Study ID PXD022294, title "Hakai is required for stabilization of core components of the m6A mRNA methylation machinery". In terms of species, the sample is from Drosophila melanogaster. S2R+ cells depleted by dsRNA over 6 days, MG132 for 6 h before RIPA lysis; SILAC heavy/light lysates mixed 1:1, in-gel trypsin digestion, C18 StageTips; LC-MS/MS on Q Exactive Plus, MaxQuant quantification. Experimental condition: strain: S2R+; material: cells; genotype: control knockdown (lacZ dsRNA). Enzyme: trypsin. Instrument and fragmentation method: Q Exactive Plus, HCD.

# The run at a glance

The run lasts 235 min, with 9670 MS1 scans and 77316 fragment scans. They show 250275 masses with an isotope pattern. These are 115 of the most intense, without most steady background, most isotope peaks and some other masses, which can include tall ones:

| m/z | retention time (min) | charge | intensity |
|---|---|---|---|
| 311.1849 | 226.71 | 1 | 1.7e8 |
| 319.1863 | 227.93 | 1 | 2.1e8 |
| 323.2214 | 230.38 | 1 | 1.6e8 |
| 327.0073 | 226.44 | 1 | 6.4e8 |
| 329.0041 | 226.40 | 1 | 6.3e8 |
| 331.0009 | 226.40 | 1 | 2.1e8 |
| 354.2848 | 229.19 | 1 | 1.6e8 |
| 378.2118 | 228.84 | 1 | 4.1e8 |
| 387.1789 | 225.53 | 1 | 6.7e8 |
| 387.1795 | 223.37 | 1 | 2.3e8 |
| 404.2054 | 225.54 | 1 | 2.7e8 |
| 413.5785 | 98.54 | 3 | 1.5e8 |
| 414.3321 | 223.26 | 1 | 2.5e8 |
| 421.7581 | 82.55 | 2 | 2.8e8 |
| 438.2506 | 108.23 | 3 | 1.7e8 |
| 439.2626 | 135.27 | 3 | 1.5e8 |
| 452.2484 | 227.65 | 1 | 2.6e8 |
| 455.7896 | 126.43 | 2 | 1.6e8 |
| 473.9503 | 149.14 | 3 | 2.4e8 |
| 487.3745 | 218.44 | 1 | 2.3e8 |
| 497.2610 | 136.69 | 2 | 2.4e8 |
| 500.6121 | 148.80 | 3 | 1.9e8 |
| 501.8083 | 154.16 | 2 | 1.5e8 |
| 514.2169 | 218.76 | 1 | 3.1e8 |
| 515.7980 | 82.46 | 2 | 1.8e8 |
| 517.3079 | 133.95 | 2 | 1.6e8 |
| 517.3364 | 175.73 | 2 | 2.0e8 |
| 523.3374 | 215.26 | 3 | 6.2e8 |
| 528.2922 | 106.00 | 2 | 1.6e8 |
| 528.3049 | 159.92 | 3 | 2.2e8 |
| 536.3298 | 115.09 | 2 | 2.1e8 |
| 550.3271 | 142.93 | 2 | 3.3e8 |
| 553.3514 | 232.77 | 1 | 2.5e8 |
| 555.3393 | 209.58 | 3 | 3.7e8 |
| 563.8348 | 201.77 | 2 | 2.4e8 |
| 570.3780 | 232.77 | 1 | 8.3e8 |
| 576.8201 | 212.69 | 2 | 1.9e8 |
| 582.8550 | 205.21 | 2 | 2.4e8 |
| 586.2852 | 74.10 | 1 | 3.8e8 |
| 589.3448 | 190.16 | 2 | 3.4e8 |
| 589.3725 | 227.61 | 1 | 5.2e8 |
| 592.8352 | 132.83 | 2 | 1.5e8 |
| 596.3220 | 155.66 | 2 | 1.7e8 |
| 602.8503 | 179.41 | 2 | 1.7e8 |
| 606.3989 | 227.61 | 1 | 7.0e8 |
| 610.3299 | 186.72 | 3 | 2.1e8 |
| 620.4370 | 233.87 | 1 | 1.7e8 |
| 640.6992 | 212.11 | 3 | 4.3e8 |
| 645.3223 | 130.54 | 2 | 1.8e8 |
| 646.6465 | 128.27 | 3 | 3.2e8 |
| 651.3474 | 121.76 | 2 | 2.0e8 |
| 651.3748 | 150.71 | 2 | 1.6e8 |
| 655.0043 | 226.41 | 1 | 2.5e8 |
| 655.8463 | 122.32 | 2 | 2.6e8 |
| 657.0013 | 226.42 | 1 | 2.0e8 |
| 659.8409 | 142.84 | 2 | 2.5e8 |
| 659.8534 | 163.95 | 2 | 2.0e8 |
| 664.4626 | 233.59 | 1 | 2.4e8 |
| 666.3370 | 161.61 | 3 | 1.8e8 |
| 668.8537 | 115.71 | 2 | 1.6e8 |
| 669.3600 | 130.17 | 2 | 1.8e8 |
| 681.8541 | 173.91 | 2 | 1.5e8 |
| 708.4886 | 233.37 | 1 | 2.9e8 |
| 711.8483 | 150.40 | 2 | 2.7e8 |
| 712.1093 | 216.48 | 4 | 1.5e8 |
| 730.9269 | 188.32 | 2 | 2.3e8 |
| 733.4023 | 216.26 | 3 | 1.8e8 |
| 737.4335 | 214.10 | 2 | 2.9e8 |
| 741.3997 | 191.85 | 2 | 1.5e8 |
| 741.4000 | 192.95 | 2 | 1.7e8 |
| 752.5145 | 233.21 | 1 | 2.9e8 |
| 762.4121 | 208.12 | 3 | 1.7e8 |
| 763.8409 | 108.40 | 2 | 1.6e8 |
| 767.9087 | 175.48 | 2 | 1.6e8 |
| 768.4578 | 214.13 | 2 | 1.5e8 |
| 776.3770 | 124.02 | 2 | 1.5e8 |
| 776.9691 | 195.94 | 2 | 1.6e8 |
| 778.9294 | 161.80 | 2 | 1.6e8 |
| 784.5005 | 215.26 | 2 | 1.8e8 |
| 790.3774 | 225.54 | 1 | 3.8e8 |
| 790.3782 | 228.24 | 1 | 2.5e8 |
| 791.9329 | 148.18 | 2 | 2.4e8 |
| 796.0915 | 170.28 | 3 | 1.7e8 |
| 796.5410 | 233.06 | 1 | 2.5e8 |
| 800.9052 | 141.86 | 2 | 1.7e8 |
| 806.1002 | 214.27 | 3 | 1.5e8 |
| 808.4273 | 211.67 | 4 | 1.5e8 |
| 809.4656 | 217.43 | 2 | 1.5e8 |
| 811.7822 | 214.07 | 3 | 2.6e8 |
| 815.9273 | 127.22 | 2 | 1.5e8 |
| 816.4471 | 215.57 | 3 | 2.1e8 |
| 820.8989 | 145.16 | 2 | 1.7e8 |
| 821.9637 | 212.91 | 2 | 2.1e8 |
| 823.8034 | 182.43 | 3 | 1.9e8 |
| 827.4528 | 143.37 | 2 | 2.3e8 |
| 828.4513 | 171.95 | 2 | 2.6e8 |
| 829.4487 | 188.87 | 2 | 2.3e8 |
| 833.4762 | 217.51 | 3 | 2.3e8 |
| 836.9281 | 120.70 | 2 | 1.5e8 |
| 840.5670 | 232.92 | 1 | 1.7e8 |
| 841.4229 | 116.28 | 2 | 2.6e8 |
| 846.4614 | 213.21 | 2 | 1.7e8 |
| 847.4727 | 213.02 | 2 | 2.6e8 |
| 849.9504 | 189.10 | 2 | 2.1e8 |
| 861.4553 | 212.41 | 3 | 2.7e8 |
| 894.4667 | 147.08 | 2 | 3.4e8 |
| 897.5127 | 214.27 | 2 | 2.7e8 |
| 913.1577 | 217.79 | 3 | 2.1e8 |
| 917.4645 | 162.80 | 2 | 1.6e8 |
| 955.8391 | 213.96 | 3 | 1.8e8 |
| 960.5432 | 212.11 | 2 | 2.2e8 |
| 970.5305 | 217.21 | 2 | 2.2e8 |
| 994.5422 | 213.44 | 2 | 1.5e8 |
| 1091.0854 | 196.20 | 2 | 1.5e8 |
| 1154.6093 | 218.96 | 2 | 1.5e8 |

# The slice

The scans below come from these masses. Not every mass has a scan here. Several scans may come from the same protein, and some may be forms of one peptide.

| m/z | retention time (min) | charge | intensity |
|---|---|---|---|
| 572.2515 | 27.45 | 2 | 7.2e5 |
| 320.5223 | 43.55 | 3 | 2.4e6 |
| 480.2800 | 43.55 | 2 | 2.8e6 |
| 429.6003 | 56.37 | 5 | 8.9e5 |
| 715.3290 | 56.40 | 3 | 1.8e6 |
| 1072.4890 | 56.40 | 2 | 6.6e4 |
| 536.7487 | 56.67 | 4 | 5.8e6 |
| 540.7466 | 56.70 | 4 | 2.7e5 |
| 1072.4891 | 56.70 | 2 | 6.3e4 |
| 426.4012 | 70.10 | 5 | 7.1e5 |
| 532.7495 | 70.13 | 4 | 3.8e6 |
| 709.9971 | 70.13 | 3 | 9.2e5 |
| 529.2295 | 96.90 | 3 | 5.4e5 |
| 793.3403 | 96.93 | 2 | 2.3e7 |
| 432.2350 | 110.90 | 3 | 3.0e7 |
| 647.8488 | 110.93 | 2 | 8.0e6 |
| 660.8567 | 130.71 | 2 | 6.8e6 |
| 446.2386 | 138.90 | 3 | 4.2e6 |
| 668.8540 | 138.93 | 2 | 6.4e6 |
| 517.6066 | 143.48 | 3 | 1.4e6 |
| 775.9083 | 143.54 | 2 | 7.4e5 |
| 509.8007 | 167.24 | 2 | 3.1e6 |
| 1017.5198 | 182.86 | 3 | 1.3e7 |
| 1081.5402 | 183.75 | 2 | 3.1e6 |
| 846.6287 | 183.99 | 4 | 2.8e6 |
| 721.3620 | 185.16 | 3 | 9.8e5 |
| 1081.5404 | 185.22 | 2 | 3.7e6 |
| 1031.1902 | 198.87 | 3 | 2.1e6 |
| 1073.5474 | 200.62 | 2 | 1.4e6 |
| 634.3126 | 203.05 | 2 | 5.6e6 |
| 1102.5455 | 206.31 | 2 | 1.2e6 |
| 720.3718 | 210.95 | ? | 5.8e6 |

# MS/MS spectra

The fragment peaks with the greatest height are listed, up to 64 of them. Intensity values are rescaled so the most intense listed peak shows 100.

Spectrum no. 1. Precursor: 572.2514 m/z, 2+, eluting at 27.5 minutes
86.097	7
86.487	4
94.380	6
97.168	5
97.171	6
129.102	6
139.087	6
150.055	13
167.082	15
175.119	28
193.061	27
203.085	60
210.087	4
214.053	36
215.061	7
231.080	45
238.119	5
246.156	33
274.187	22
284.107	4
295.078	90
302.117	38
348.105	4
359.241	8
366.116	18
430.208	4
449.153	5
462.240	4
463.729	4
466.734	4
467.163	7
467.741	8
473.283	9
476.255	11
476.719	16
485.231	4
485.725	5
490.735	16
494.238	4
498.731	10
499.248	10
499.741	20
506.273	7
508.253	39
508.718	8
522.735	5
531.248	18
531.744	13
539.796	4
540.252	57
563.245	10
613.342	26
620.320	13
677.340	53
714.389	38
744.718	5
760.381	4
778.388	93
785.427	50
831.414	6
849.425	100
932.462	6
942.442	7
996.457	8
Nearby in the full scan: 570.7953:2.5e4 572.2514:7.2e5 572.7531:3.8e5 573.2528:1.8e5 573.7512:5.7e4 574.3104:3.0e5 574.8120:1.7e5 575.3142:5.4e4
Possible identities:
  MM(+31.99)ATGM(+15.99)NIAR, moderate
  M(+31.99)MATGM(+15.99)NIAR, very weak
Source protein: Pyruvate kinase (Pyk, O62619)
Fragment matches, taking the likeliest candidate:
- imm L/I, 86.097
- y(1), 175.119
- y(2), 246.156
- b(2), 295.078
- b(3)-H2O, 348.105
- y(3), 359.241
- b(3), 366.116
- b(4)-H2O, 449.153
- b(4), 467.163
- y(4), 473.283
- prec-CH4SO++, 540.252
- prec-H2O++, 563.245
- y(6)-CH4SO, 613.342
- y(5), 620.320
- y(6), 677.340
- y(7)-CH4SO, 714.389
- y(7)-H2O, 760.381
- y(7), 778.388
- y(8)-CH4SO, 785.427
- y(8)-H2O, 831.414
- y(8), 849.425

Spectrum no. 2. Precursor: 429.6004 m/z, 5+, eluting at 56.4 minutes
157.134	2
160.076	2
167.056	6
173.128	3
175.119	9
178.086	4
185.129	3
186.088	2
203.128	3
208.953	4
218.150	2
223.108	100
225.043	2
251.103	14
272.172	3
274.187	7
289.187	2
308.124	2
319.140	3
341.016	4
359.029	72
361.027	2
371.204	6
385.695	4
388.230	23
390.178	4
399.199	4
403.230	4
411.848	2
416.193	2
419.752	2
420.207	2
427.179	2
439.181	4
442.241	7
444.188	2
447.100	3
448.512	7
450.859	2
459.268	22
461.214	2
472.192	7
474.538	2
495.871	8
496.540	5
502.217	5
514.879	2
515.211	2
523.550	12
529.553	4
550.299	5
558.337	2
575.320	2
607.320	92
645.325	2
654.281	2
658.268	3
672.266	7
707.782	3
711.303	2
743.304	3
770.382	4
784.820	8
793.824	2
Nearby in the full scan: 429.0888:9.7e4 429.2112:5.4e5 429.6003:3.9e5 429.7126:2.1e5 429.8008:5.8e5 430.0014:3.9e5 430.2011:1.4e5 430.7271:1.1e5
Possible identities:
  M(+15.99)NFSHGSHEYHAATVANVR, strong
Source protein: Pyruvate kinase (Pyk, O62619)
Fragment matches:
- y(1), 175.119
- y(2), 274.187
- b(5)-H2O++, 308.124
- y(3)-NH3, 371.204
- y(3), 388.230
- y(4)-NH3, 442.241
- b(11)+++, 448.512
- y(4), 459.268
- b(12)+++, 472.192
- b(13)+++, 495.871
- b(14)+++, 529.553
- y(5), 558.337
- b(11)++, 672.266
- b(12)++, 707.782
- b(13)++, 743.304
- b(14)-H2O++, 784.820
- b(14)++, 793.824

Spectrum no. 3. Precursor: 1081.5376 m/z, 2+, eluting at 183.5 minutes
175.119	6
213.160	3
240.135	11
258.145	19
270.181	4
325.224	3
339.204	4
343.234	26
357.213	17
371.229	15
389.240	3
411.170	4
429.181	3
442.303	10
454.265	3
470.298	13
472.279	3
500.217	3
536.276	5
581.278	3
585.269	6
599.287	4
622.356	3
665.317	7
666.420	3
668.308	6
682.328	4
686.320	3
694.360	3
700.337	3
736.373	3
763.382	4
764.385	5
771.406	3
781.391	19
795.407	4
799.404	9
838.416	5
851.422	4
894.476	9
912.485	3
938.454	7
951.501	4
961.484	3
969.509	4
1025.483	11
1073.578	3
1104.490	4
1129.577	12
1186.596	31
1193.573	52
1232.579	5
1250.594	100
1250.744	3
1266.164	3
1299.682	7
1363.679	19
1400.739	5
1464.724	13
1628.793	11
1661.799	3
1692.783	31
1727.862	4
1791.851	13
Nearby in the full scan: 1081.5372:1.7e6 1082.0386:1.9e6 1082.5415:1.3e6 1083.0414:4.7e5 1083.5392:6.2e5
Possible identities:
  LSGIVC(+125.05)TIGPASSSVEM(+15.99)LEK, very strong
Source protein: Pyruvate kinase (Pyk, O62619)
Fragment matches:
- internal IV, 213.160
- b(3)-H2O, 240.135
- b(3), 258.145
- internal GIV, 270.181
- internal IGPA, 339.204
- a(4), 343.234
- internal SGIV, 357.213
- b(4), 371.229
- y(3), 389.240
- internal VC(+125.05)T-H2O, 411.170
- internal VC(+125.05)T, 429.181
- a(5), 442.303
- b(5), 470.298
- y(4)-CH4SO, 472.279
- internal C(+125.05)TIG, 500.217
- y(4), 536.276
- y(5), 665.317
- y(6), 764.385
- a(7), 771.406
- b(7)-H2O, 781.391
- b(7), 799.404
- y(7), 851.422
- b(8)-H2O, 894.476
- b(8), 912.485
- y(8), 938.454
- b(9)-H2O, 951.501
- y(9)-CH4SO, 961.484
- b(9), 969.509
- y(9), 1025.483
- y(11)-CH4SO, 1129.577
- y(12)-CH4SO, 1186.596
- y(11), 1193.573
- y(12)-H2O, 1232.579
- y(12), 1250.594
- y(13)-CH4SO, 1299.682
- y(13), 1363.679
- y(14), 1464.724
- y(15)-CH4SO, 1628.793
- y(15), 1692.783
- y(16)-CH4SO, 1727.862
- y(16), 1791.851

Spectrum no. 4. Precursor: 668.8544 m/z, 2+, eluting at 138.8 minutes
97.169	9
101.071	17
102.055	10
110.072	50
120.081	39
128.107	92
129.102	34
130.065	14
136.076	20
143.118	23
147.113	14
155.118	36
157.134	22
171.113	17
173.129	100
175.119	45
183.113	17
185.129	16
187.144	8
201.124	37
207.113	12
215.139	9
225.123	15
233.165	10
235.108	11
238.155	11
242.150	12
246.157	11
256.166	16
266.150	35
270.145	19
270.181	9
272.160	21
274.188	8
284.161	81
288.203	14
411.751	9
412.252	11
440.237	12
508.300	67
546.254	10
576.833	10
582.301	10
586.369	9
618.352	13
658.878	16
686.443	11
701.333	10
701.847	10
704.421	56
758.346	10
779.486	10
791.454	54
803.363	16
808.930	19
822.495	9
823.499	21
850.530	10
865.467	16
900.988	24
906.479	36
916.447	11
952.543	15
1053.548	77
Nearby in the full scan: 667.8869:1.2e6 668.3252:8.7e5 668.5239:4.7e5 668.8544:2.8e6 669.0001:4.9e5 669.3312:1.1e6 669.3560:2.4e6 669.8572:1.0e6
Possible identities:
  (+42.01)-LQFDSPVPHVR, moderate
Source protein: Pyruvate kinase (Pyk, O62619), if the peptide is right
Fragment matches:
- imm Q, 101.071
- imm H, 110.072
- imm F, 120.081
- a(1), 128.107
- y(1), 175.119
- a(2), 256.166
- b(2)-H2O, 266.150
- y(2), 274.188
- b(2), 284.161
- y(4), 508.300
- b(4), 546.254
- y(10)-H2O++, 582.301
- y(6), 704.421
- y(7), 791.454
- y(8), 906.479
- y(9), 1053.548

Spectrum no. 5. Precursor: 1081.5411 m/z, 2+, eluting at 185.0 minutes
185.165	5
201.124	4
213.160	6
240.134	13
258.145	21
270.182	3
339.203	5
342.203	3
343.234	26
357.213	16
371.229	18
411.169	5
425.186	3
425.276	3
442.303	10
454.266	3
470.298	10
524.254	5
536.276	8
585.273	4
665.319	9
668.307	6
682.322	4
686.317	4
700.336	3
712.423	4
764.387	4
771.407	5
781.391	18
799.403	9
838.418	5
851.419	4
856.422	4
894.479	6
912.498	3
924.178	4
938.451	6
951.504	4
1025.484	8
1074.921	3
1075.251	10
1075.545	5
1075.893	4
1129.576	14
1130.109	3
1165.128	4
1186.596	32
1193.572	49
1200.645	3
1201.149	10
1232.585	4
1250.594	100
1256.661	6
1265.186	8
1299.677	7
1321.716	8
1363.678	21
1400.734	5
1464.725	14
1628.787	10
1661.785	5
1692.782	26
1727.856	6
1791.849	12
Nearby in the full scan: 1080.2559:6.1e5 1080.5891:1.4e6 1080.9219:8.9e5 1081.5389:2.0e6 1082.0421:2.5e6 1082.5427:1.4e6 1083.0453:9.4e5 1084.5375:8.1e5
The same precursor as scan 3, but 2 min later. Recurring here: that scan's y(8), y(9), y(11), y(12), y(13), y(14), y(15) and y(16).
Possible identities:
  LSGIVC(+125.05)TIGPASSSVEM(+15.99)LEK, very strong
Source protein: Pyruvate kinase (Pyk, O62619)
Fragment matches:
- internal IV-CO, 185.165
- b(2), 201.124
- internal IV, 213.160
- b(3)-H2O, 240.134
- b(3), 258.145
- internal GIV, 270.182
- internal IGPA, 339.203
- a(4), 343.234
- internal SGIV, 357.213
- b(4), 371.229
- a(5), 442.303
- b(5), 470.298
- y(4), 536.276
- y(5), 665.319
- y(6), 764.387
- a(7), 771.407
- b(7)-H2O, 781.391
- b(7), 799.403
- y(7), 851.419
- b(8)-H2O, 894.479
- y(8), 938.451
- b(9)-H2O, 951.504
- y(9), 1025.484
- y(11)-CH4SO, 1129.576
- y(12)-CH4SO, 1186.596
- y(11), 1193.572
- y(12)-H2O, 1232.585
- y(12), 1250.594
- y(13)-CH4SO, 1299.677
- y(13), 1363.678
- y(14)-CH4SO, 1400.734
- y(14), 1464.725
- y(15)-CH4SO, 1628.787
- y(15), 1692.782
- y(16)-CH4SO, 1727.856
- y(16), 1791.849

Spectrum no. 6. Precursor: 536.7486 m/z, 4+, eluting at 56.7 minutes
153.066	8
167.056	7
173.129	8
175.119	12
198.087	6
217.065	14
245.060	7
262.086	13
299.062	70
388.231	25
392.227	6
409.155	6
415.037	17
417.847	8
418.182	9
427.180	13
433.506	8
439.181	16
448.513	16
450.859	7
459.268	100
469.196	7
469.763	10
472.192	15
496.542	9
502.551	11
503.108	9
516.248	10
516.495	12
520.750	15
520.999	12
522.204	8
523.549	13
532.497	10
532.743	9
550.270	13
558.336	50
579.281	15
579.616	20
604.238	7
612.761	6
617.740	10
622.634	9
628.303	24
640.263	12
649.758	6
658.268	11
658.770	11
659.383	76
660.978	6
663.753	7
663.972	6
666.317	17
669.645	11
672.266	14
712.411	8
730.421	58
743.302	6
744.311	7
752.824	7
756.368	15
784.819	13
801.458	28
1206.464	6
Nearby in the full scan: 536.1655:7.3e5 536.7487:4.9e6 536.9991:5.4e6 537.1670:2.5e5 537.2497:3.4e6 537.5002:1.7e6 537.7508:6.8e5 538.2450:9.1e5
Same neutral mass as scan 2, at another charge and at about the same time. Recurring here: scan 2's b(11)++, b(11)+++, b(12)+++, b(13)++, y(1), y(3), y(4) and y(5).
Possible identities:
  M(+15.99)NFSHGSHEYHAATVANVR, very strong
Source protein: Pyruvate kinase (Pyk, O62619)
Fragment matches:
- y(1), 175.119
- b(2)-CH4SO, 198.087
- b(2)-NH3, 245.060
- b(2), 262.086
- y(3), 388.231
- y(8)-H2O++, 392.227
- b(3), 409.155
- b(11)+++, 448.513
- y(4), 459.268
- y(9)++, 469.763
- b(12)+++, 472.192
- prec-CH4SO++++, 520.750
- prec-CH4SO++++ iso1, 520.999
- b(9)++, 522.204
- prec-NH3++++, 532.497
- prec-NH3++++ iso1, 532.743
- y(15)+++, 550.270
- y(5), 558.336
- y(16)+++, 579.281
- y(16)+++ iso1, 579.616
- y(17)+++, 628.303
- y(6), 659.383
- b(11)-NH3++, 663.753
- y(18)+++, 666.317
- b(11)++, 672.266
- y(7)-H2O, 712.411
- y(7), 730.421
- b(13)++, 743.302
- y(14)++, 756.368
- b(14)-H2O++, 784.819
- y(8), 801.458
- b(10), 1206.464

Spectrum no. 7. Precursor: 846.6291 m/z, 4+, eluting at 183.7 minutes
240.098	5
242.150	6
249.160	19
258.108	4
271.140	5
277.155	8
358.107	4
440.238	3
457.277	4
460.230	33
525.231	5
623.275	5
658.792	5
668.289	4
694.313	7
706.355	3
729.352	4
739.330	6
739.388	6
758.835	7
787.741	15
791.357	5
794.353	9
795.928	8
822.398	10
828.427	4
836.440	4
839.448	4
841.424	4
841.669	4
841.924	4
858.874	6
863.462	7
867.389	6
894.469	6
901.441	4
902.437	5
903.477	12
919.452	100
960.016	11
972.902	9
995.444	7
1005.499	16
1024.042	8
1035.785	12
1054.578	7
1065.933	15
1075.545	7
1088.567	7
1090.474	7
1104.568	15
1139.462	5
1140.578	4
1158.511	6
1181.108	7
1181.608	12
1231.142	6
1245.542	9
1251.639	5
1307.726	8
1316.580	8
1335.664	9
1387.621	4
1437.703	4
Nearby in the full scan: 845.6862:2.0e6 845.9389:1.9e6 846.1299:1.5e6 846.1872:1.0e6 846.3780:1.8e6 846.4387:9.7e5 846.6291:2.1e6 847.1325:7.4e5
Possible identities:
  IYTALRDGDVFGEC(+125.05)EAEAASYQQAC(+125.05)HQR selected as M+2, very strong
Source protein: N(Alpha)-acetyltransferase 15/16, isoform A (Naa15-16, Q9VWI2)
Fragment matches:
- a(2), 249.160
- b(2), 277.155
- y(3), 440.238
- y(9)++, 623.275
- y(10)++, 658.792
- y(4), 668.289
- y(11)++, 694.313
- y(5), 739.330
- y(12)++, 758.835
- y(13)++, 794.353
- y(14)++, 858.874
- y(6), 867.389
- y(15)++, 972.902
- y(7), 995.444
- b(9), 1005.499
- y(26)+++, 1035.785
- y(17)++, 1065.933
- b(10), 1104.568
- y(18)++, 1139.462
- y(8), 1158.511
- y(9), 1245.542
- b(11), 1251.639
- y(10), 1316.580
- y(11), 1387.621
- b(13), 1437.703

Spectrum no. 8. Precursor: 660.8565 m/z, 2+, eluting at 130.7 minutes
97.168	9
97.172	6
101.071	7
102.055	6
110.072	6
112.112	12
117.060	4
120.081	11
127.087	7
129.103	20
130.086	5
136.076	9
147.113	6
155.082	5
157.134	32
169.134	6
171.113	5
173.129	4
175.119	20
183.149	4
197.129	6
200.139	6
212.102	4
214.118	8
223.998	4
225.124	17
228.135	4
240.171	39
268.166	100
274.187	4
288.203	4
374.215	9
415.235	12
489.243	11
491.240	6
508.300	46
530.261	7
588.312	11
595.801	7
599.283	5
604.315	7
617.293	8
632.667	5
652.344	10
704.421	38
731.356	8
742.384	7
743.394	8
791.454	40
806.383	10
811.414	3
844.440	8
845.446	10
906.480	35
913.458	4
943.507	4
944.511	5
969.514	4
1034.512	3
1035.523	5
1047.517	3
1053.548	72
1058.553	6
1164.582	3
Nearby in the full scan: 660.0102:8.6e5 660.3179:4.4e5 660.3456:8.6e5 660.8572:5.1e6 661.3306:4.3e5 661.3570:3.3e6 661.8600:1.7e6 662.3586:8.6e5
Possible identities:
  (+26.02)-LQFDSPVPHVR, moderate
Source protein: Pyruvate kinase (Pyk, O62619), if the peptide is right
Fragment matches:
- imm Q, 101.071
- imm H, 110.072
- a(1), 112.112
- imm F, 120.081
- internal PV-CO, 169.134
- y(1), 175.119
- internal PV, 197.129
- a(2), 240.171
- b(2), 268.166
- y(2), 274.187
- b(3), 415.235
- y(4), 508.300
- b(4), 530.261
- b(5)-H2O, 599.283
- b(5), 617.293
- prec-NH3++, 652.344
- y(6), 704.421
- y(7), 791.454
- y(8), 906.480
- b(9), 1047.517
- y(9), 1053.548
- y(10)-NH3, 1164.582

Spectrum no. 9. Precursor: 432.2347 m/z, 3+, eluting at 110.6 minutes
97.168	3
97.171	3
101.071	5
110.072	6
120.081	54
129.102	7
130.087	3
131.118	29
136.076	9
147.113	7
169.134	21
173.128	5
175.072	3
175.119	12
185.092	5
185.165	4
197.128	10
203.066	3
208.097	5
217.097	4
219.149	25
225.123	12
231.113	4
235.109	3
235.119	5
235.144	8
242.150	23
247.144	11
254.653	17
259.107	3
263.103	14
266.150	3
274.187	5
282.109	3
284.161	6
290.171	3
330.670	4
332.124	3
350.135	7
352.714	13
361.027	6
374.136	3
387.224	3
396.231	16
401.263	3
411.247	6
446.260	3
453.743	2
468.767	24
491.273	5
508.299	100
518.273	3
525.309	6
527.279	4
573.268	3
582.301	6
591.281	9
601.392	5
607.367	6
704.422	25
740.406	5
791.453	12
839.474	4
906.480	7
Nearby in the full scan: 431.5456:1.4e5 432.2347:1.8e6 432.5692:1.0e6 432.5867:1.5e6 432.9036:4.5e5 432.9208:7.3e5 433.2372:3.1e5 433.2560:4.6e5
Possible identities:
  LQFDSPVPHVR, very strong
Source protein: Pyruvate kinase (Pyk, O62619)
Fragment matches:
- imm Q, 101.071
- imm H, 110.072
- imm F, 120.081
- internal PV-CO, 169.134
- internal DS-CO, 175.072
- y(1), 175.119
- internal SP, 185.092
- internal PV, 197.128
- internal DS, 203.066
- b(2)-NH3, 225.123
- internal FD-CO, 235.109
- internal PH, 235.119
- b(2), 242.150
- y(4)++, 254.653
- internal FD, 263.103
- internal SPV-H2O, 266.150
- y(2), 274.187
- internal SPV, 284.161
- internal FDS-H2O, 332.124
- internal FDS, 350.135
- y(6)++, 352.714
- y(7)-H2O++, 387.224
- y(7)++, 396.231
- y(3), 411.247
- y(8)++, 453.743
- y(4)-NH3, 491.273
- y(4), 508.299
- y(9)-H2O++, 518.273
- y(9)++, 527.279
- b(5)-H2O, 573.268
- y(10)-H2O++, 582.301
- b(5), 591.281
- y(5), 607.367
- y(6), 704.422
- y(7), 791.453
- y(8), 906.480

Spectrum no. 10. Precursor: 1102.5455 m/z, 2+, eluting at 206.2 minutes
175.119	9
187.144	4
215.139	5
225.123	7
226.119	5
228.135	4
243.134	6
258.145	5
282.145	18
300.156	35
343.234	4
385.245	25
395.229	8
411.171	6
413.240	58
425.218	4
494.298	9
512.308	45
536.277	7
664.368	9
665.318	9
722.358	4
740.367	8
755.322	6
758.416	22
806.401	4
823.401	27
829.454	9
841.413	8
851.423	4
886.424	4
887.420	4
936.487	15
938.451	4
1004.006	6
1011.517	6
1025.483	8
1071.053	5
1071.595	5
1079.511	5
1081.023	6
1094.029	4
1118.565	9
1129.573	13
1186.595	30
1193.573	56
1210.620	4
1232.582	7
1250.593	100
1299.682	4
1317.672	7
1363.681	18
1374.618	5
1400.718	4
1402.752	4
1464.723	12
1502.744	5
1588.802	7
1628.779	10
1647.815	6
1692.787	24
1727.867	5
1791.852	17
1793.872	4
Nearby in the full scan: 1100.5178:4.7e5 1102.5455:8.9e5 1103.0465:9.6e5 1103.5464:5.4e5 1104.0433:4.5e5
Against scan 5, this peptide measures about 42.01 Da heavier. The peaks in common include scan 5's y(8), y(9), y(11), y(12), y(13), y(14), y(15) and y(16). Moved by the same mass: scan 5's b(2) to 243.134, b(3) to 300.156, b(4) to 413.240, b(5) to 512.308, b(7) to 841.413.
Possible identities:
  (+42.01)-LSGIVC(+125.05)TIGPASSSVEM(+15.99)LEK, moderate
Source protein: Pyruvate kinase (Pyk, O62619), if the peptide is right
Fragment matches:
- a(2), 215.139
- b(2)-H2O, 225.123
- internal GPA, 226.119
- b(2), 243.134
- y(2)-H2O, 258.145
- b(3)-H2O, 282.145
- b(3), 300.156
- a(4), 385.245
- b(4)-H2O, 395.229
- b(4), 413.240
- b(5)-H2O, 494.298
- b(5), 512.308
- y(4), 536.277
- y(5), 665.318
- b(6)-H2O, 722.358
- b(6), 740.367
- b(7)-H2O, 823.401
- b(7), 841.413
- y(7), 851.423
- y(16)-H2O++, 887.420
- b(8)-H2O, 936.487
- y(8), 938.451
- b(9), 1011.517
- y(9), 1025.483
- prec-NH3++, 1094.029
- y(11)-CH4SO, 1129.573
- y(12)-CH4SO, 1186.595
- y(11), 1193.573
- y(12)-H2O, 1232.582
- y(12), 1250.593
- y(13)-CH4SO, 1299.682
- y(13), 1363.681
- y(14), 1464.723
- y(15)-CH4SO, 1628.779
- y(15), 1692.787
- y(16), 1791.852

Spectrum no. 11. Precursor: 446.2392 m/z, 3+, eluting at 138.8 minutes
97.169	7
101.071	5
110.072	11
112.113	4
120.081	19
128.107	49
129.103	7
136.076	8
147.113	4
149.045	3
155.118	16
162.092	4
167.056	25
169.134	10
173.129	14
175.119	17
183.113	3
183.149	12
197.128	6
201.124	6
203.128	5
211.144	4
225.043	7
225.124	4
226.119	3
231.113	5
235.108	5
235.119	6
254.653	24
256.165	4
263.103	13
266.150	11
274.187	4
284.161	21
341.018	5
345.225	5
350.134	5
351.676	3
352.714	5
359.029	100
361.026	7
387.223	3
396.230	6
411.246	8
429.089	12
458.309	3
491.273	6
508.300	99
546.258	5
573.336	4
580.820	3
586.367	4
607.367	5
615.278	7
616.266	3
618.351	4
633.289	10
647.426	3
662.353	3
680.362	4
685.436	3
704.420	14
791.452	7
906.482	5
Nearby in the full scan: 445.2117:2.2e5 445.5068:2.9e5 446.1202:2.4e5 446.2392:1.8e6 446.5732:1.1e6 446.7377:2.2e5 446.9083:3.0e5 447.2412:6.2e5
Against scan 9, this peptide measures about 42.01 Da heavier. The peaks in common include scan 9's y(4), y(4)++, y(5), y(6), y(6)++, y(7), y(7)++ and y(8). Moved by the same mass: scan 9's b(2) to 284.161, b(5) to 633.289.
Possible identities:
  (+42.01)-LQFDSPVPHVR, strong
Source protein: Pyruvate kinase (Pyk, O62619)
Fragment matches:
- imm Q, 101.071
- imm H, 110.072
- imm F, 120.081
- a(1), 128.107
- internal PV-CO, 169.134
- y(1), 175.119
- internal PV, 197.128
- internal FD-CO, 235.108
- internal PH, 235.119
- y(4)++, 254.653
- a(2), 256.165
- internal FD, 263.103
- b(2)-H2O, 266.150
- y(2), 274.187
- b(2), 284.161
- internal FDS, 350.134
- y(6)++, 352.714
- y(7)-H2O++, 387.223
- y(7)++, 396.230
- y(3), 411.246
- y(4)-NH3, 491.273
- y(4), 508.300
- b(4), 546.258
- y(5), 607.367
- b(5)-H2O, 615.278
- b(5)-NH3, 616.266
- b(5), 633.289
- y(6), 704.420
- y(7), 791.452
- y(8), 906.482

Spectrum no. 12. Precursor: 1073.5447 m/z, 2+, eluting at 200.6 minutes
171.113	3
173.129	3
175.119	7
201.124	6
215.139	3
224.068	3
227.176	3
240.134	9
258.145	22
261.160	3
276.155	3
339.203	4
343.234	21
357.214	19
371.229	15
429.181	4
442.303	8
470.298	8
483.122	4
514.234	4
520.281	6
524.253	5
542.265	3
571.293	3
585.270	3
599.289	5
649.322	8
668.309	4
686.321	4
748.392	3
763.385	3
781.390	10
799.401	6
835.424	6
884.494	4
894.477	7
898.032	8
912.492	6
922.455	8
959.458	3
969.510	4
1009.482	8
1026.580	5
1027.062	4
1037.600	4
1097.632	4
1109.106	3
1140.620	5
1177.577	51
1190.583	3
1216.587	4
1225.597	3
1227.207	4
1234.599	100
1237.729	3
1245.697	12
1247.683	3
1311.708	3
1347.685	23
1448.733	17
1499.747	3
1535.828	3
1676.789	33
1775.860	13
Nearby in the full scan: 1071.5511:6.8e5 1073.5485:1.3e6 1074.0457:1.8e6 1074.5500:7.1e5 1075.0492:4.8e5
Against scan 3, the neutral mass is about 15.99 Da lighter. Shared peaks include that scan's b(3), b(4), b(5), b(7), b(8) and b(9). Shifted by that mass: that scan's y(4) to 520.281, y(5) to 649.322, y(6) to 748.392, y(7) to 835.424, y(8) to 922.455.
Possible identities:
  LSGIVC(+125.05)TIGPASSSVEMLEK, very strong
Source protein: Pyruvate kinase (Pyk, O62619)
Fragment matches:
- internal GI, 171.113
- a(2), 173.129
- b(2), 201.124
- internal TI, 215.139
- b(3)-H2O, 240.134
- b(3), 258.145
- y(2), 276.155
- internal IGPA, 339.203
- a(4), 343.234
- internal SGIV, 357.214
- b(4), 371.229
- internal VC(+125.05)T, 429.181
- a(5), 442.303
- b(5), 470.298
- y(4), 520.281
- internal IVC(+125.05)T, 542.265
- y(5), 649.322
- y(6), 748.392
- b(7)-H2O, 781.390
- b(7), 799.401
- y(7), 835.424
- a(8), 884.494
- b(8)-H2O, 894.477
- b(8), 912.492
- y(8), 922.455
- b(9), 969.510
- y(9), 1009.482
- y(11), 1177.577
- y(12)-H2O, 1216.587
- y(12), 1234.599
- y(13), 1347.685
- y(14), 1448.733
- y(15), 1676.789
- y(16), 1775.860

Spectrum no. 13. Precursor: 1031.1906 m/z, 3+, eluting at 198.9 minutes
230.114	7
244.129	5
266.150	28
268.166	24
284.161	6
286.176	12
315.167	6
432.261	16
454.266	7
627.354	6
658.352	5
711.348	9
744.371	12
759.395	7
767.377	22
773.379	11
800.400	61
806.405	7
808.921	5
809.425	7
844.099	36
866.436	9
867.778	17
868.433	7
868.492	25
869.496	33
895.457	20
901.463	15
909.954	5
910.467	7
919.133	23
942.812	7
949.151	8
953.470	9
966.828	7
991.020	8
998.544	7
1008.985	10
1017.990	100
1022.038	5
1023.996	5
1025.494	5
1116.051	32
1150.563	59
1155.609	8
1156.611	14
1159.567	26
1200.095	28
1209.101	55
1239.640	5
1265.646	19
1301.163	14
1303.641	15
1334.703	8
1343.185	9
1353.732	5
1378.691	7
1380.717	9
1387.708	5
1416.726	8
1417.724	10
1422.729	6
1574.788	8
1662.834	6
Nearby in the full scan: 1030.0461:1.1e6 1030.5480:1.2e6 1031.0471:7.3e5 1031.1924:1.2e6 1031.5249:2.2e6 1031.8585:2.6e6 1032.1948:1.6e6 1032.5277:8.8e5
Possible identities: no reliable match

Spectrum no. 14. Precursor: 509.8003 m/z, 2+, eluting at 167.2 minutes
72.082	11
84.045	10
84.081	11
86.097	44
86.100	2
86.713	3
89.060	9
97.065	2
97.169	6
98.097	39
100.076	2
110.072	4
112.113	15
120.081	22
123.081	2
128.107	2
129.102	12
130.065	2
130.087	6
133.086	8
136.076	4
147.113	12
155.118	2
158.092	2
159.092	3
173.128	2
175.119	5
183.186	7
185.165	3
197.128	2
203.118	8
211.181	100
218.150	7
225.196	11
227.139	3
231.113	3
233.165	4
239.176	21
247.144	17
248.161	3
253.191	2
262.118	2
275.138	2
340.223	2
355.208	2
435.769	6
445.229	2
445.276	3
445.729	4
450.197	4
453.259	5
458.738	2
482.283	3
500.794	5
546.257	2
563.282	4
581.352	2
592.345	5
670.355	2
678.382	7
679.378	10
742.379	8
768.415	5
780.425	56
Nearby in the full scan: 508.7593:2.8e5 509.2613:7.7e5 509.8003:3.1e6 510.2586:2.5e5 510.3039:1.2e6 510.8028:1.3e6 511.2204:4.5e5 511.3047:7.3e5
Possible identities:
  (+26.02)-LVTSFNLAK, moderate
Source protein: N(Alpha)-acetyltransferase 15/16, isoform A (Naa15-16, Q9VWI2), if the peptide is right
Fragment matches:
- imm V, 72.082
- imm K-NH3, 84.081
- imm L/I, 86.097
- a(1), 112.113
- imm F, 120.081
- y(1)-H2O, 129.102
- y(1)-NH3, 130.087
- y(1), 147.113
- a(2), 211.181
- y(2), 218.150
- b(2), 239.176
- internal FN, 262.118
- b(3), 340.223
- y(4), 445.276
- internal TSFN, 450.197
- prec-H2O++, 500.794
- y(5), 592.345
- b(6)-H2O, 670.355
- y(6), 679.378
- y(7), 780.425

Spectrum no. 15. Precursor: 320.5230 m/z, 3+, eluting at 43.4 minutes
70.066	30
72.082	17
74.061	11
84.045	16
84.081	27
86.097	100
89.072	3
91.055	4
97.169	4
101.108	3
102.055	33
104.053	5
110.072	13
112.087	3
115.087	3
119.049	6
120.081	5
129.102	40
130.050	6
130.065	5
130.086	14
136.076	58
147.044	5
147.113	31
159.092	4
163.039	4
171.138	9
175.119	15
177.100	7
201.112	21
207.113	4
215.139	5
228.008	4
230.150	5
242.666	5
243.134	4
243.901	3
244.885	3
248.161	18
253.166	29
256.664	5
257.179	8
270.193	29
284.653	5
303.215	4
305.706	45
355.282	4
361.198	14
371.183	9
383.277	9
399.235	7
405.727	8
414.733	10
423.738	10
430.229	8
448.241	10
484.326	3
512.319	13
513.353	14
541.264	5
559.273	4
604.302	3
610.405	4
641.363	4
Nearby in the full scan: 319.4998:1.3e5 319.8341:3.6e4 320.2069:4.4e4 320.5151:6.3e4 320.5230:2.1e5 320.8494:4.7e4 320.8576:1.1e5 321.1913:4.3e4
Possible identities:
  LRLEEATK, very strong
Source protein: N(Alpha)-acetyltransferase 15/16, isoform A (Naa15-16, Q9VWI2)
Fragment matches:
- y(1)++, 74.061
- imm E-H2O, 84.045
- imm K-NH3, 84.081
- imm L/I, 86.097
- imm K, 101.108
- imm E, 102.055
- imm R-NH3, 112.087
- y(1)-H2O, 129.102
- y(1)-NH3, 130.086
- y(1), 147.113
- y(2)-H2O, 230.150
- y(2), 248.161
- b(2)-NH3, 253.166
- b(4)++, 256.664
- b(2), 270.193
- a(3), 355.282
- b(3), 383.277
- internal RLE, 399.235
- y(7)-H2O++, 414.733
- y(7)++, 423.738
- y(4)-H2O, 430.229
- y(4), 448.241
- a(4), 484.326
- b(4), 512.319
- y(5)-H2O, 559.273
- b(5), 641.363

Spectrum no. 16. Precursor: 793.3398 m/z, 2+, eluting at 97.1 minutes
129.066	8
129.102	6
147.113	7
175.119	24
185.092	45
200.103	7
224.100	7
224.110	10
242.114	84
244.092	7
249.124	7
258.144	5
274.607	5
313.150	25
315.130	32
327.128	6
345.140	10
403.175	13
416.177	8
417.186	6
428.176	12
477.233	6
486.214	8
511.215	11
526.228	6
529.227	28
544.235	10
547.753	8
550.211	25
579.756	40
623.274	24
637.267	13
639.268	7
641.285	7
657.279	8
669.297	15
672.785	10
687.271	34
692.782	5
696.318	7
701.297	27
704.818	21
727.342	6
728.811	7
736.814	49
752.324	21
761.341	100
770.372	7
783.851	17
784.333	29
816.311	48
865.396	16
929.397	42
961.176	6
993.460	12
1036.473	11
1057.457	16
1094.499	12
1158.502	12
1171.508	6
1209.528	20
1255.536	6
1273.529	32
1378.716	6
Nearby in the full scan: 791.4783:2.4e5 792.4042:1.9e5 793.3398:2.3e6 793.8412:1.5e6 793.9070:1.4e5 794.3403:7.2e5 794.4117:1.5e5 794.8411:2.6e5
Possible identities:
  (+42.01)-AAGADTQLEHM(+15.99)C(+125.05)R, very strong
Source protein: Pyruvate kinase (Pyk, O62619)
Fragment matches:
- internal AG, 129.066
- y(1), 175.119
- b(2), 185.092
- internal AGA, 200.103
- b(3)-H2O, 224.100
- b(3), 242.114
- internal GAD, 244.092
- b(4), 313.150
- internal AGAD, 315.130
- internal DTQ-H2O, 327.128
- internal DTQ, 345.140
- y(2), 403.175
- internal ADTQ, 416.177
- b(5), 428.176
- y(3)-CH4SO, 486.214
- b(6)-H2O, 511.215
- b(6), 529.227
- y(8)-CH4SO++, 547.753
- y(3), 550.211
- y(8)++, 579.756
- y(4)-CH4SO, 623.274
- y(9)++, 637.267
- b(7)-H2O, 639.268
- b(7), 657.279
- y(11)-CH4SO++, 669.297
- y(10)++, 672.785
- y(4), 687.271
- y(11)-NH3++, 692.782
- y(11)++, 701.297
- y(12)-CH4SO++, 704.818
- y(12)++, 736.814
- prec-CH4SO++, 761.341
- b(8), 770.372
- prec-H2O++, 784.333
- y(5), 816.311
- y(6)-CH4SO, 865.396
- y(6), 929.397
- y(7)-CH4SO, 993.460
- b(10), 1036.473
- y(7), 1057.457
- y(8)-CH4SO, 1094.499
- y(8), 1158.502
- y(9)-CH4SO, 1209.528
- y(9), 1273.529

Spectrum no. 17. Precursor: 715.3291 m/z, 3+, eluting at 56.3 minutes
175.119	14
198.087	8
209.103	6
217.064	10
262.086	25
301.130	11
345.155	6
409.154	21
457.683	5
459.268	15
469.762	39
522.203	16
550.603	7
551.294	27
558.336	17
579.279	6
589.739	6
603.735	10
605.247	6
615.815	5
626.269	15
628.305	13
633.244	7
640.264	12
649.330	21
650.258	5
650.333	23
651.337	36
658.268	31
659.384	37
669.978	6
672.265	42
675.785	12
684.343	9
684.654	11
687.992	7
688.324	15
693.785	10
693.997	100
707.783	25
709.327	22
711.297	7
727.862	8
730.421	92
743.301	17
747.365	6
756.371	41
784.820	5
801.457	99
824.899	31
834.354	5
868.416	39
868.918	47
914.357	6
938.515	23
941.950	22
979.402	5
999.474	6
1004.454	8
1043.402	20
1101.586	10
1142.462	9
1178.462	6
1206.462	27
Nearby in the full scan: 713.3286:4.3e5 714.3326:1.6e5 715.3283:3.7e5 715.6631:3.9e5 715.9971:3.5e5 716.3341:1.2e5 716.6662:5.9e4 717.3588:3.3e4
The same neutral mass as scan 2, at another charge and at about the same time. Recurring here: that scan's b(11)++, b(12)++, b(13)++, y(1), y(4) and y(5).
Possible identities:
  M(+15.99)NFSHGSHEYHAATVANVR, very strong
Source protein: Pyruvate kinase (Pyk, O62619)
Fragment matches:
- y(1), 175.119
- b(2)-CH4SO, 198.087
- internal HA, 209.103
- b(2), 262.086
- internal YH, 301.130
- b(3)-CH4SO, 345.155
- b(3), 409.154
- b(8)++, 457.683
- y(4), 459.268
- y(9)++, 469.762
- b(9)++, 522.203
- y(10)++, 551.294
- y(5), 558.336
- y(16)+++, 579.279
- b(10)++, 603.735
- a(5), 605.247
- y(11)++, 615.815
- b(6)-CH4SO, 626.269
- y(17)+++, 628.305
- b(5), 633.244
- y(6), 659.384
- b(11)++, 672.265
- y(12)++, 684.343
- prec-CH4SO+++, 693.997
- b(12)++, 707.783
- prec-H2O+++, 709.327
- y(13)++, 727.862
- y(7), 730.421
- b(13)++, 743.301
- y(14)-H2O++, 747.365
- y(14)++, 756.371
- b(14)-H2O++, 784.820
- y(8), 801.457
- y(15)++, 824.899
- b(15)-H2O++, 834.354
- y(16)++, 868.416
- y(16)++ iso1, 868.918
- b(8), 914.357
- y(9), 938.515
- y(17)++, 941.950
- b(9)-CH4SO, 979.402
- b(9), 1043.402
- y(10), 1101.586
- b(10)-CH4SO, 1142.462
- a(10), 1178.462
- b(10), 1206.462

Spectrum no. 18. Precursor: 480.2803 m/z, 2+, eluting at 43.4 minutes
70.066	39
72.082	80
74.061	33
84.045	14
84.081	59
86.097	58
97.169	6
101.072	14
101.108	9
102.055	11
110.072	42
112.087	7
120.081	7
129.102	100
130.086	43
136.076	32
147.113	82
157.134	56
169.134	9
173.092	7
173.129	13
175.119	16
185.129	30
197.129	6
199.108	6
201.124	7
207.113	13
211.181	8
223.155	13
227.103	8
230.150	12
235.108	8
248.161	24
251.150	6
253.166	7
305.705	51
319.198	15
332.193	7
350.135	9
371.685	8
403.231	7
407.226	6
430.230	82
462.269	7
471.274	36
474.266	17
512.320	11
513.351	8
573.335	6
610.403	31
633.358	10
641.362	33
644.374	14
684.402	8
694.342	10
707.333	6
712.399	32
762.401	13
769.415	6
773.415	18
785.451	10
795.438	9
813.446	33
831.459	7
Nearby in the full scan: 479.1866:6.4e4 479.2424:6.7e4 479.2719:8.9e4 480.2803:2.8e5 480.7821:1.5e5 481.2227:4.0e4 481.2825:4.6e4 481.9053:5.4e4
Same neutral mass as scan 15, at another charge and at about the same time. The peaks in common include scan 15's b(4), b(5), y(1) and y(2).
Possible identities:
  LRLEEATK, strong
Source protein: N(Alpha)-acetyltransferase 15/16, isoform A (Naa15-16, Q9VWI2)
Fragment matches:
- imm T, 74.061
- imm E-H2O, 84.045
- imm K-NH3, 84.081
- imm L/I, 86.097
- imm K, 101.108
- imm E, 102.055
- imm R-NH3, 112.087
- y(1)-H2O, 129.102
- y(1)-NH3, 130.086
- y(1), 147.113
- y(2)-H2O, 230.150
- y(2), 248.161
- b(2)-NH3, 253.166
- y(3), 319.198
- b(7)++, 407.226
- y(4)-H2O, 430.230
- prec-H2O++, 471.274
- b(4), 512.320
- b(5), 641.362
- a(6), 684.402
- b(6), 712.399
- a(7), 785.451
- b(7)-H2O, 795.438
- b(7), 813.446

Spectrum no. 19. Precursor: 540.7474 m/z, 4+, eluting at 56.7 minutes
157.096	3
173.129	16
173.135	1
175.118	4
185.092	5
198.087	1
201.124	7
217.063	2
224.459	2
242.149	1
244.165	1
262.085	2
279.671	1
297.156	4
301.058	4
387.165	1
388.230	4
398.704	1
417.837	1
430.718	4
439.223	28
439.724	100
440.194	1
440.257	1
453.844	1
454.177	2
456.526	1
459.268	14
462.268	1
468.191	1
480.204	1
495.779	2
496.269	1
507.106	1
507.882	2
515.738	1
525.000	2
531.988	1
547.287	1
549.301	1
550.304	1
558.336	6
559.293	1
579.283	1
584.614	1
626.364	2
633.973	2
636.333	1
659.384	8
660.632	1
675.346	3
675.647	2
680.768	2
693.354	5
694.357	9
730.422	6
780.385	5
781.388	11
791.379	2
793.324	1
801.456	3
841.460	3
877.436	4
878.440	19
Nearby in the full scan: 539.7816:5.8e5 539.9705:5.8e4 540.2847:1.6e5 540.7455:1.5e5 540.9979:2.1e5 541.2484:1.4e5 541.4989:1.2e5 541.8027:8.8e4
Relative to scan 2, the neutral mass is about 15.99 Da heavier. The peaks in common include scan 2's y(1), y(3), y(4) and y(5). Shifted by that mass, divided by the ion's charge: that scan's b(11)+++ to 453.844.
Possible identities:
  M(+15.99)NFSHGSHEYH(+15.99)AATVANVR, weak
  M(+15.99)NFSHGSH(+15.99)EYHAATVANVR, very weak
  M(+15.99)NFSH(+15.99)GSHEYHAATVANVR, very weak
Source protein: Pyruvate kinase (Pyk, O62619), if the peptide is right
Fragment matches, taking the likeliest candidate:
- y(1), 175.118
- b(2)-CH4SO, 198.087
- b(2), 262.085
- y(5)++, 279.671
- y(3), 388.230
- b(11)+++, 453.844
- b(11)+++ iso1, 454.177
- y(4), 459.268
- y(5), 558.336
- y(10)++, 559.293
- y(16)+++, 584.614
- y(6), 659.384
- y(7), 730.422
- y(8), 801.456

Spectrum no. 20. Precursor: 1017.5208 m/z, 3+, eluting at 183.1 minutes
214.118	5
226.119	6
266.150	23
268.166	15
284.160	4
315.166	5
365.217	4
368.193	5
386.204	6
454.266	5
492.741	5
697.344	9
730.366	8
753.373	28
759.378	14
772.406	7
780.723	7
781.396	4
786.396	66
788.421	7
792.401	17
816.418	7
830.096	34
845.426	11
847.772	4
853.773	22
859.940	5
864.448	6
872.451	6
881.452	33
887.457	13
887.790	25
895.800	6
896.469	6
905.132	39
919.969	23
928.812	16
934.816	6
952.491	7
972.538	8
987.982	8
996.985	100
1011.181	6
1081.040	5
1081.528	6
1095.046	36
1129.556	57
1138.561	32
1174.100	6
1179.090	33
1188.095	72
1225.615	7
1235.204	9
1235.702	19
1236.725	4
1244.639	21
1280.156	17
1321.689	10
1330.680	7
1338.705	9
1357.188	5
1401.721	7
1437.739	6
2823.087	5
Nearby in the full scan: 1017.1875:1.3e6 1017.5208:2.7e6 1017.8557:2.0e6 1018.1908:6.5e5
Possible identities:
  LRAEEEQQQLIHVDSSEPVSVLATAAAAS selected as M+1, strong
Source protein: N(Alpha)-acetyltransferase 15/16, isoform A (Naa15-16, Q9VWI2)
Fragment matches:
- internal AAA, 214.118
- internal PVS-H2O, 266.150
- internal PVS, 284.160
- internal ATAA, 315.166
- b(8)++, 492.741
- b(14)++, 845.426
- b(17)-H2O++, 987.982
- b(17)++, 996.985
- prec-H2O+++, 1011.181
- b(19)++, 1095.046
- b(20)-H2O++, 1129.556
- b(20)++, 1138.561
- b(21)-H2O++, 1179.090
- b(21)++, 1188.095
- b(10), 1225.615
- b(22)++, 1244.639
- b(23)++, 1280.156
- b(24)++, 1330.680
- b(11), 1338.705
- b(25)-H2O++, 1357.188
- b(26)++, 1401.721

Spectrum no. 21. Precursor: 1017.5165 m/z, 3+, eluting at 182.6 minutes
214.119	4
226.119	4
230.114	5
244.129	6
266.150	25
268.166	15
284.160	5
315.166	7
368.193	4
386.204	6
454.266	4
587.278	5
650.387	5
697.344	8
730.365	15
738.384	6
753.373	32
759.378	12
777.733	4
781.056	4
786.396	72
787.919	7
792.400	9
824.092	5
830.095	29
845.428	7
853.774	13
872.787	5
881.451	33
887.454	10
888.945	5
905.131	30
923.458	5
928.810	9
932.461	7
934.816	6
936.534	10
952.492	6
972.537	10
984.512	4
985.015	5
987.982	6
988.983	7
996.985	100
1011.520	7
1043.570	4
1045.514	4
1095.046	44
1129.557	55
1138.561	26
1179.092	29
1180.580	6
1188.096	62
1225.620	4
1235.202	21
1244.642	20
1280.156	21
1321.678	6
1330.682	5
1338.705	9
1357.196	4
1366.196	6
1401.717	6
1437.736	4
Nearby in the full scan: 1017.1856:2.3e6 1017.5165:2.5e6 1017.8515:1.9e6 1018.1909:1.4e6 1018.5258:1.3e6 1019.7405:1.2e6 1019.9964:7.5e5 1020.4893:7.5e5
Possible identities:
  LRAEEEQQQLIHVDSSEPVSVLATAAAAS selected as M+1, very strong
Source protein: N(Alpha)-acetyltransferase 15/16, isoform A (Naa15-16, Q9VWI2)
Fragment matches:
- internal AAA, 214.119
- internal ATA-H2O, 226.119
- y(3)-H2O, 230.114
- internal ATA, 244.129
- internal PVS-H2O, 266.150
- internal PVS, 284.160
- internal ATAA, 315.166
- b(12)++, 738.384
- b(13)++, 787.919
- b(14)++, 845.428
- b(15)++, 888.945
- b(16)-H2O++, 923.458
- b(16)++, 932.461
- b(17)-H2O++, 987.982
- b(17)++, 996.985
- prec-NH3+++, 1011.520
- b(18)++, 1045.514
- b(19)++, 1095.046
- b(20)-H2O++, 1129.557
- b(20)++, 1138.561
- b(21)-H2O++, 1179.092
- b(21)++, 1188.096
- b(10), 1225.620
- b(22)++, 1244.642
- b(23)++, 1280.156
- b(11)-NH3, 1321.678
- b(24)++, 1330.682
- b(11), 1338.705
- b(25)-H2O++, 1357.196
- b(25)++, 1366.196
- b(26)++, 1401.717

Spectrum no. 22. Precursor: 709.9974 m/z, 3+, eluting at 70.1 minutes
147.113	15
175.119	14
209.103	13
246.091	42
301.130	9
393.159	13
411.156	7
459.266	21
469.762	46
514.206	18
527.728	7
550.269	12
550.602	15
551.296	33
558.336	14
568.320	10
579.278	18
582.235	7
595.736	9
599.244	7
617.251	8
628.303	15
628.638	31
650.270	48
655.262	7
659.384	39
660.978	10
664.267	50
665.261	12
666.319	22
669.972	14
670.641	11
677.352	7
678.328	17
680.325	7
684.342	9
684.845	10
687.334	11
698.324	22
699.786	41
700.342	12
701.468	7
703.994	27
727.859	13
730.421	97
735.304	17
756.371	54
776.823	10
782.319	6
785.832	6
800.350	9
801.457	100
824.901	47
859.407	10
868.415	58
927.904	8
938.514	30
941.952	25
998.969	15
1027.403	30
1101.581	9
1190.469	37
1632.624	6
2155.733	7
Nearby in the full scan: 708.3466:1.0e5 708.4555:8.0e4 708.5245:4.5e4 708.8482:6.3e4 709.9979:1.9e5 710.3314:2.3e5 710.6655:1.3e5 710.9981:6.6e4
Compared with scan 6, the neutral mass is about 15.99 Da lighter. Recurring here: scan 6's y(6), y(7), y(8), y(9)++, y(14)++, y(16)+++, y(17)+++ and y(18)+++. Shifted by that mass, divided by the ion's charge: that scan's b(2) to 246.091, b(3) to 393.159, b(9)++ to 514.206, b(10) to 1190.469, b(11)++ to 664.267.
Possible identities:
  MNFSHGSHEYHAATVANVR, very strong
Source protein: Pyruvate kinase (Pyk, O62619)
Fragment matches:
- y(1), 175.119
- internal HA, 209.103
- b(2), 246.091
- internal YH, 301.130
- b(3), 393.159
- y(4), 459.266
- y(9)++, 469.762
- b(9)++, 514.206
- y(10)++, 551.296
- y(5), 558.336
- y(16)+++, 579.278
- b(10)++, 595.736
- b(5)-H2O, 599.244
- b(5), 617.251
- y(17)+++, 628.303
- y(17)+++ iso1, 628.638
- b(11)-H2O++, 655.262
- y(6), 659.384
- b(11)++, 664.267
- y(18)+++, 666.319
- y(12)++, 684.342
- y(12)++ iso1, 684.845
- b(12)++, 699.786
- prec-H2O+++, 703.994
- y(13)++, 727.859
- y(7), 730.421
- b(13)++, 735.304
- y(14)++, 756.371
- b(14)-H2O++, 776.823
- b(14)++, 785.832
- y(8), 801.457
- y(15)++, 824.901
- y(16)-H2O++, 859.407
- y(16)++, 868.415
- b(17)++, 927.904
- y(9), 938.514
- y(17)++, 941.952
- y(18)++, 998.969
- b(9), 1027.403
- y(10), 1101.581
- b(10), 1190.469

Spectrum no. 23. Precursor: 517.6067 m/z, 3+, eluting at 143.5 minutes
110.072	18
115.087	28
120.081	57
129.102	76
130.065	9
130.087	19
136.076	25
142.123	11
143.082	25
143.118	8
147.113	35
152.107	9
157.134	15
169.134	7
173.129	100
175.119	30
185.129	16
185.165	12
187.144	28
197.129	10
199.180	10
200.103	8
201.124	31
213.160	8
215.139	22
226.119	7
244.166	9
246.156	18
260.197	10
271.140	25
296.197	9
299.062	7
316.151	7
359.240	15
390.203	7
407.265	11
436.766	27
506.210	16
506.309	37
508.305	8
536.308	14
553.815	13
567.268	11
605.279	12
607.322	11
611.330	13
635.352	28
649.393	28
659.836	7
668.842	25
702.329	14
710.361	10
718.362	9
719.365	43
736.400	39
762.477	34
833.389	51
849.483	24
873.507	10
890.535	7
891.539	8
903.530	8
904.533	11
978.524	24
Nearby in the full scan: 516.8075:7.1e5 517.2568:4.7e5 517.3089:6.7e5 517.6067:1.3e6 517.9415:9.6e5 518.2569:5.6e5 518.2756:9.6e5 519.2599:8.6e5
Possible identities:
  LTDDKEITEFLAR, very strong
Source protein: G patch domain-containing protein 1 homolog (CG8833, Q9VUA0)
Fragment matches:
- imm F, 120.081
- y(1), 175.119
- a(2), 187.144
- b(2)-H2O, 197.129
- b(2), 215.139
- y(2), 246.156
- y(3), 359.240
- internal EFL, 390.203
- y(4), 506.309
- y(9)++, 553.815
- y(10)++, 611.330
- y(5), 635.352
- y(11)-H2O++, 659.836
- y(11)++, 668.842
- b(6), 702.329
- y(12)-H2O++, 710.361
- y(12)++, 719.365
- y(6), 736.400
- y(7), 849.483
- y(8), 978.524

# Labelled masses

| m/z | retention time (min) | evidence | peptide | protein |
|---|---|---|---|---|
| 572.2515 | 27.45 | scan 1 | MM(+31.99)ATGM(+15.99)NIAR (site uncertain) | Pyk |
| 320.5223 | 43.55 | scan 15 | LRLEEATK | Naa15-16 |
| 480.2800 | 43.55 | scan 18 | LRLEEATK | Naa15-16 |
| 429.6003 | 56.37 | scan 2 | M(+15.99)NFSHGSHEYHAATVANVR | Pyk |
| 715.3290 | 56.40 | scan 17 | M(+15.99)NFSHGSHEYHAATVANVR | Pyk |
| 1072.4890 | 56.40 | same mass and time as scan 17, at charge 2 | M(+15.99)NFSHGSHEYHAATVANVR | Pyk |
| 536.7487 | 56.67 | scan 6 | M(+15.99)NFSHGSHEYHAATVANVR | Pyk |
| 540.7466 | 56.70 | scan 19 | M(+15.99)NFSHGSHEYH(+15.99)AATVANVR (uncertain) | Pyk, if the peptide is right |
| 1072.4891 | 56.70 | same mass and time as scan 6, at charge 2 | M(+15.99)NFSHGSHEYHAATVANVR | Pyk |
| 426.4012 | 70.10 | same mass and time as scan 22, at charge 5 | MNFSHGSHEYHAATVANVR | Pyk |
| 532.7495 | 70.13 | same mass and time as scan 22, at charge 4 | MNFSHGSHEYHAATVANVR | Pyk |
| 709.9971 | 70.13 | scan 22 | MNFSHGSHEYHAATVANVR | Pyk |
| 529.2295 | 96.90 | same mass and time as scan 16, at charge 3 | (+42.01)-AAGADTQLEHM(+15.99)C(+125.05)R | Pyk |
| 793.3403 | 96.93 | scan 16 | (+42.01)-AAGADTQLEHM(+15.99)C(+125.05)R | Pyk |
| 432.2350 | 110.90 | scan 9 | LQFDSPVPHVR | Pyk |
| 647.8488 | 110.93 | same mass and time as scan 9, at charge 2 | LQFDSPVPHVR | Pyk |
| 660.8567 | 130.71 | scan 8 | (+26.02)-LQFDSPVPHVR (uncertain) | Pyk, if the peptide is right |
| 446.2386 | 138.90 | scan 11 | (+42.01)-LQFDSPVPHVR | Pyk |
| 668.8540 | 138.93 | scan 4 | (+42.01)-LQFDSPVPHVR (uncertain) | Pyk, if the peptide is right |
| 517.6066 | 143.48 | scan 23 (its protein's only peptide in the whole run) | LTDDKEITEFLAR | CG8833 (rests on one peptide) |
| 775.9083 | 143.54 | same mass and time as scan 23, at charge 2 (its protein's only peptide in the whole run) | LTDDKEITEFLAR | CG8833 (rests on one peptide) |
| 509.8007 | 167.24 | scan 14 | (+26.02)-LVTSFNLAK (uncertain) | Naa15-16, if the peptide is right |
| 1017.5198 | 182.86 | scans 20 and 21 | LRAEEEQQQLIHVDSSEPVSVLATAAAAS selected as M+1 | Naa15-16 |
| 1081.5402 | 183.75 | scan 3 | LSGIVC(+125.05)TIGPASSSVEM(+15.99)LEK | Pyk |
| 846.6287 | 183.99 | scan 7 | IYTALRDGDVFGEC(+125.05)EAEAASYQQAC(+125.05)HQR selected as M+2 | Naa15-16 |
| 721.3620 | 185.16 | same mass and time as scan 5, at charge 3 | LSGIVC(+125.05)TIGPASSSVEM(+15.99)LEK | Pyk |
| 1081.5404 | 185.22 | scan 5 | LSGIVC(+125.05)TIGPASSSVEM(+15.99)LEK | Pyk |
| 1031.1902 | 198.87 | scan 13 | unknown | - |
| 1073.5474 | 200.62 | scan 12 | LSGIVC(+125.05)TIGPASSSVEMLEK | Pyk |
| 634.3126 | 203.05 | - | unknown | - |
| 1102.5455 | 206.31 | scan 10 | (+42.01)-LSGIVC(+125.05)TIGPASSSVEM(+15.99)LEK (uncertain) | Pyk, if the peptide is right |
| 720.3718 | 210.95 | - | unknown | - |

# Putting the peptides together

- Scans 1, 2, 3, 5, 6, 9, 11, 12, 16, 17 and 22: 5 peptides of Pyruvate kinase (Pyk, O62619). These scans cover residues 23-95 of its 533 residues. Scans 4, 8, 10 and 19 may belong here too.
- Scans 7, 15, 18, 20 and 21: 3 peptides of N(Alpha)-acetyltransferase 15/16, isoform A (Naa15-16, Q9VWI2). These scans cover residues 802-837 and 862-890 of its 890 residues. Scan 14 may belong here too.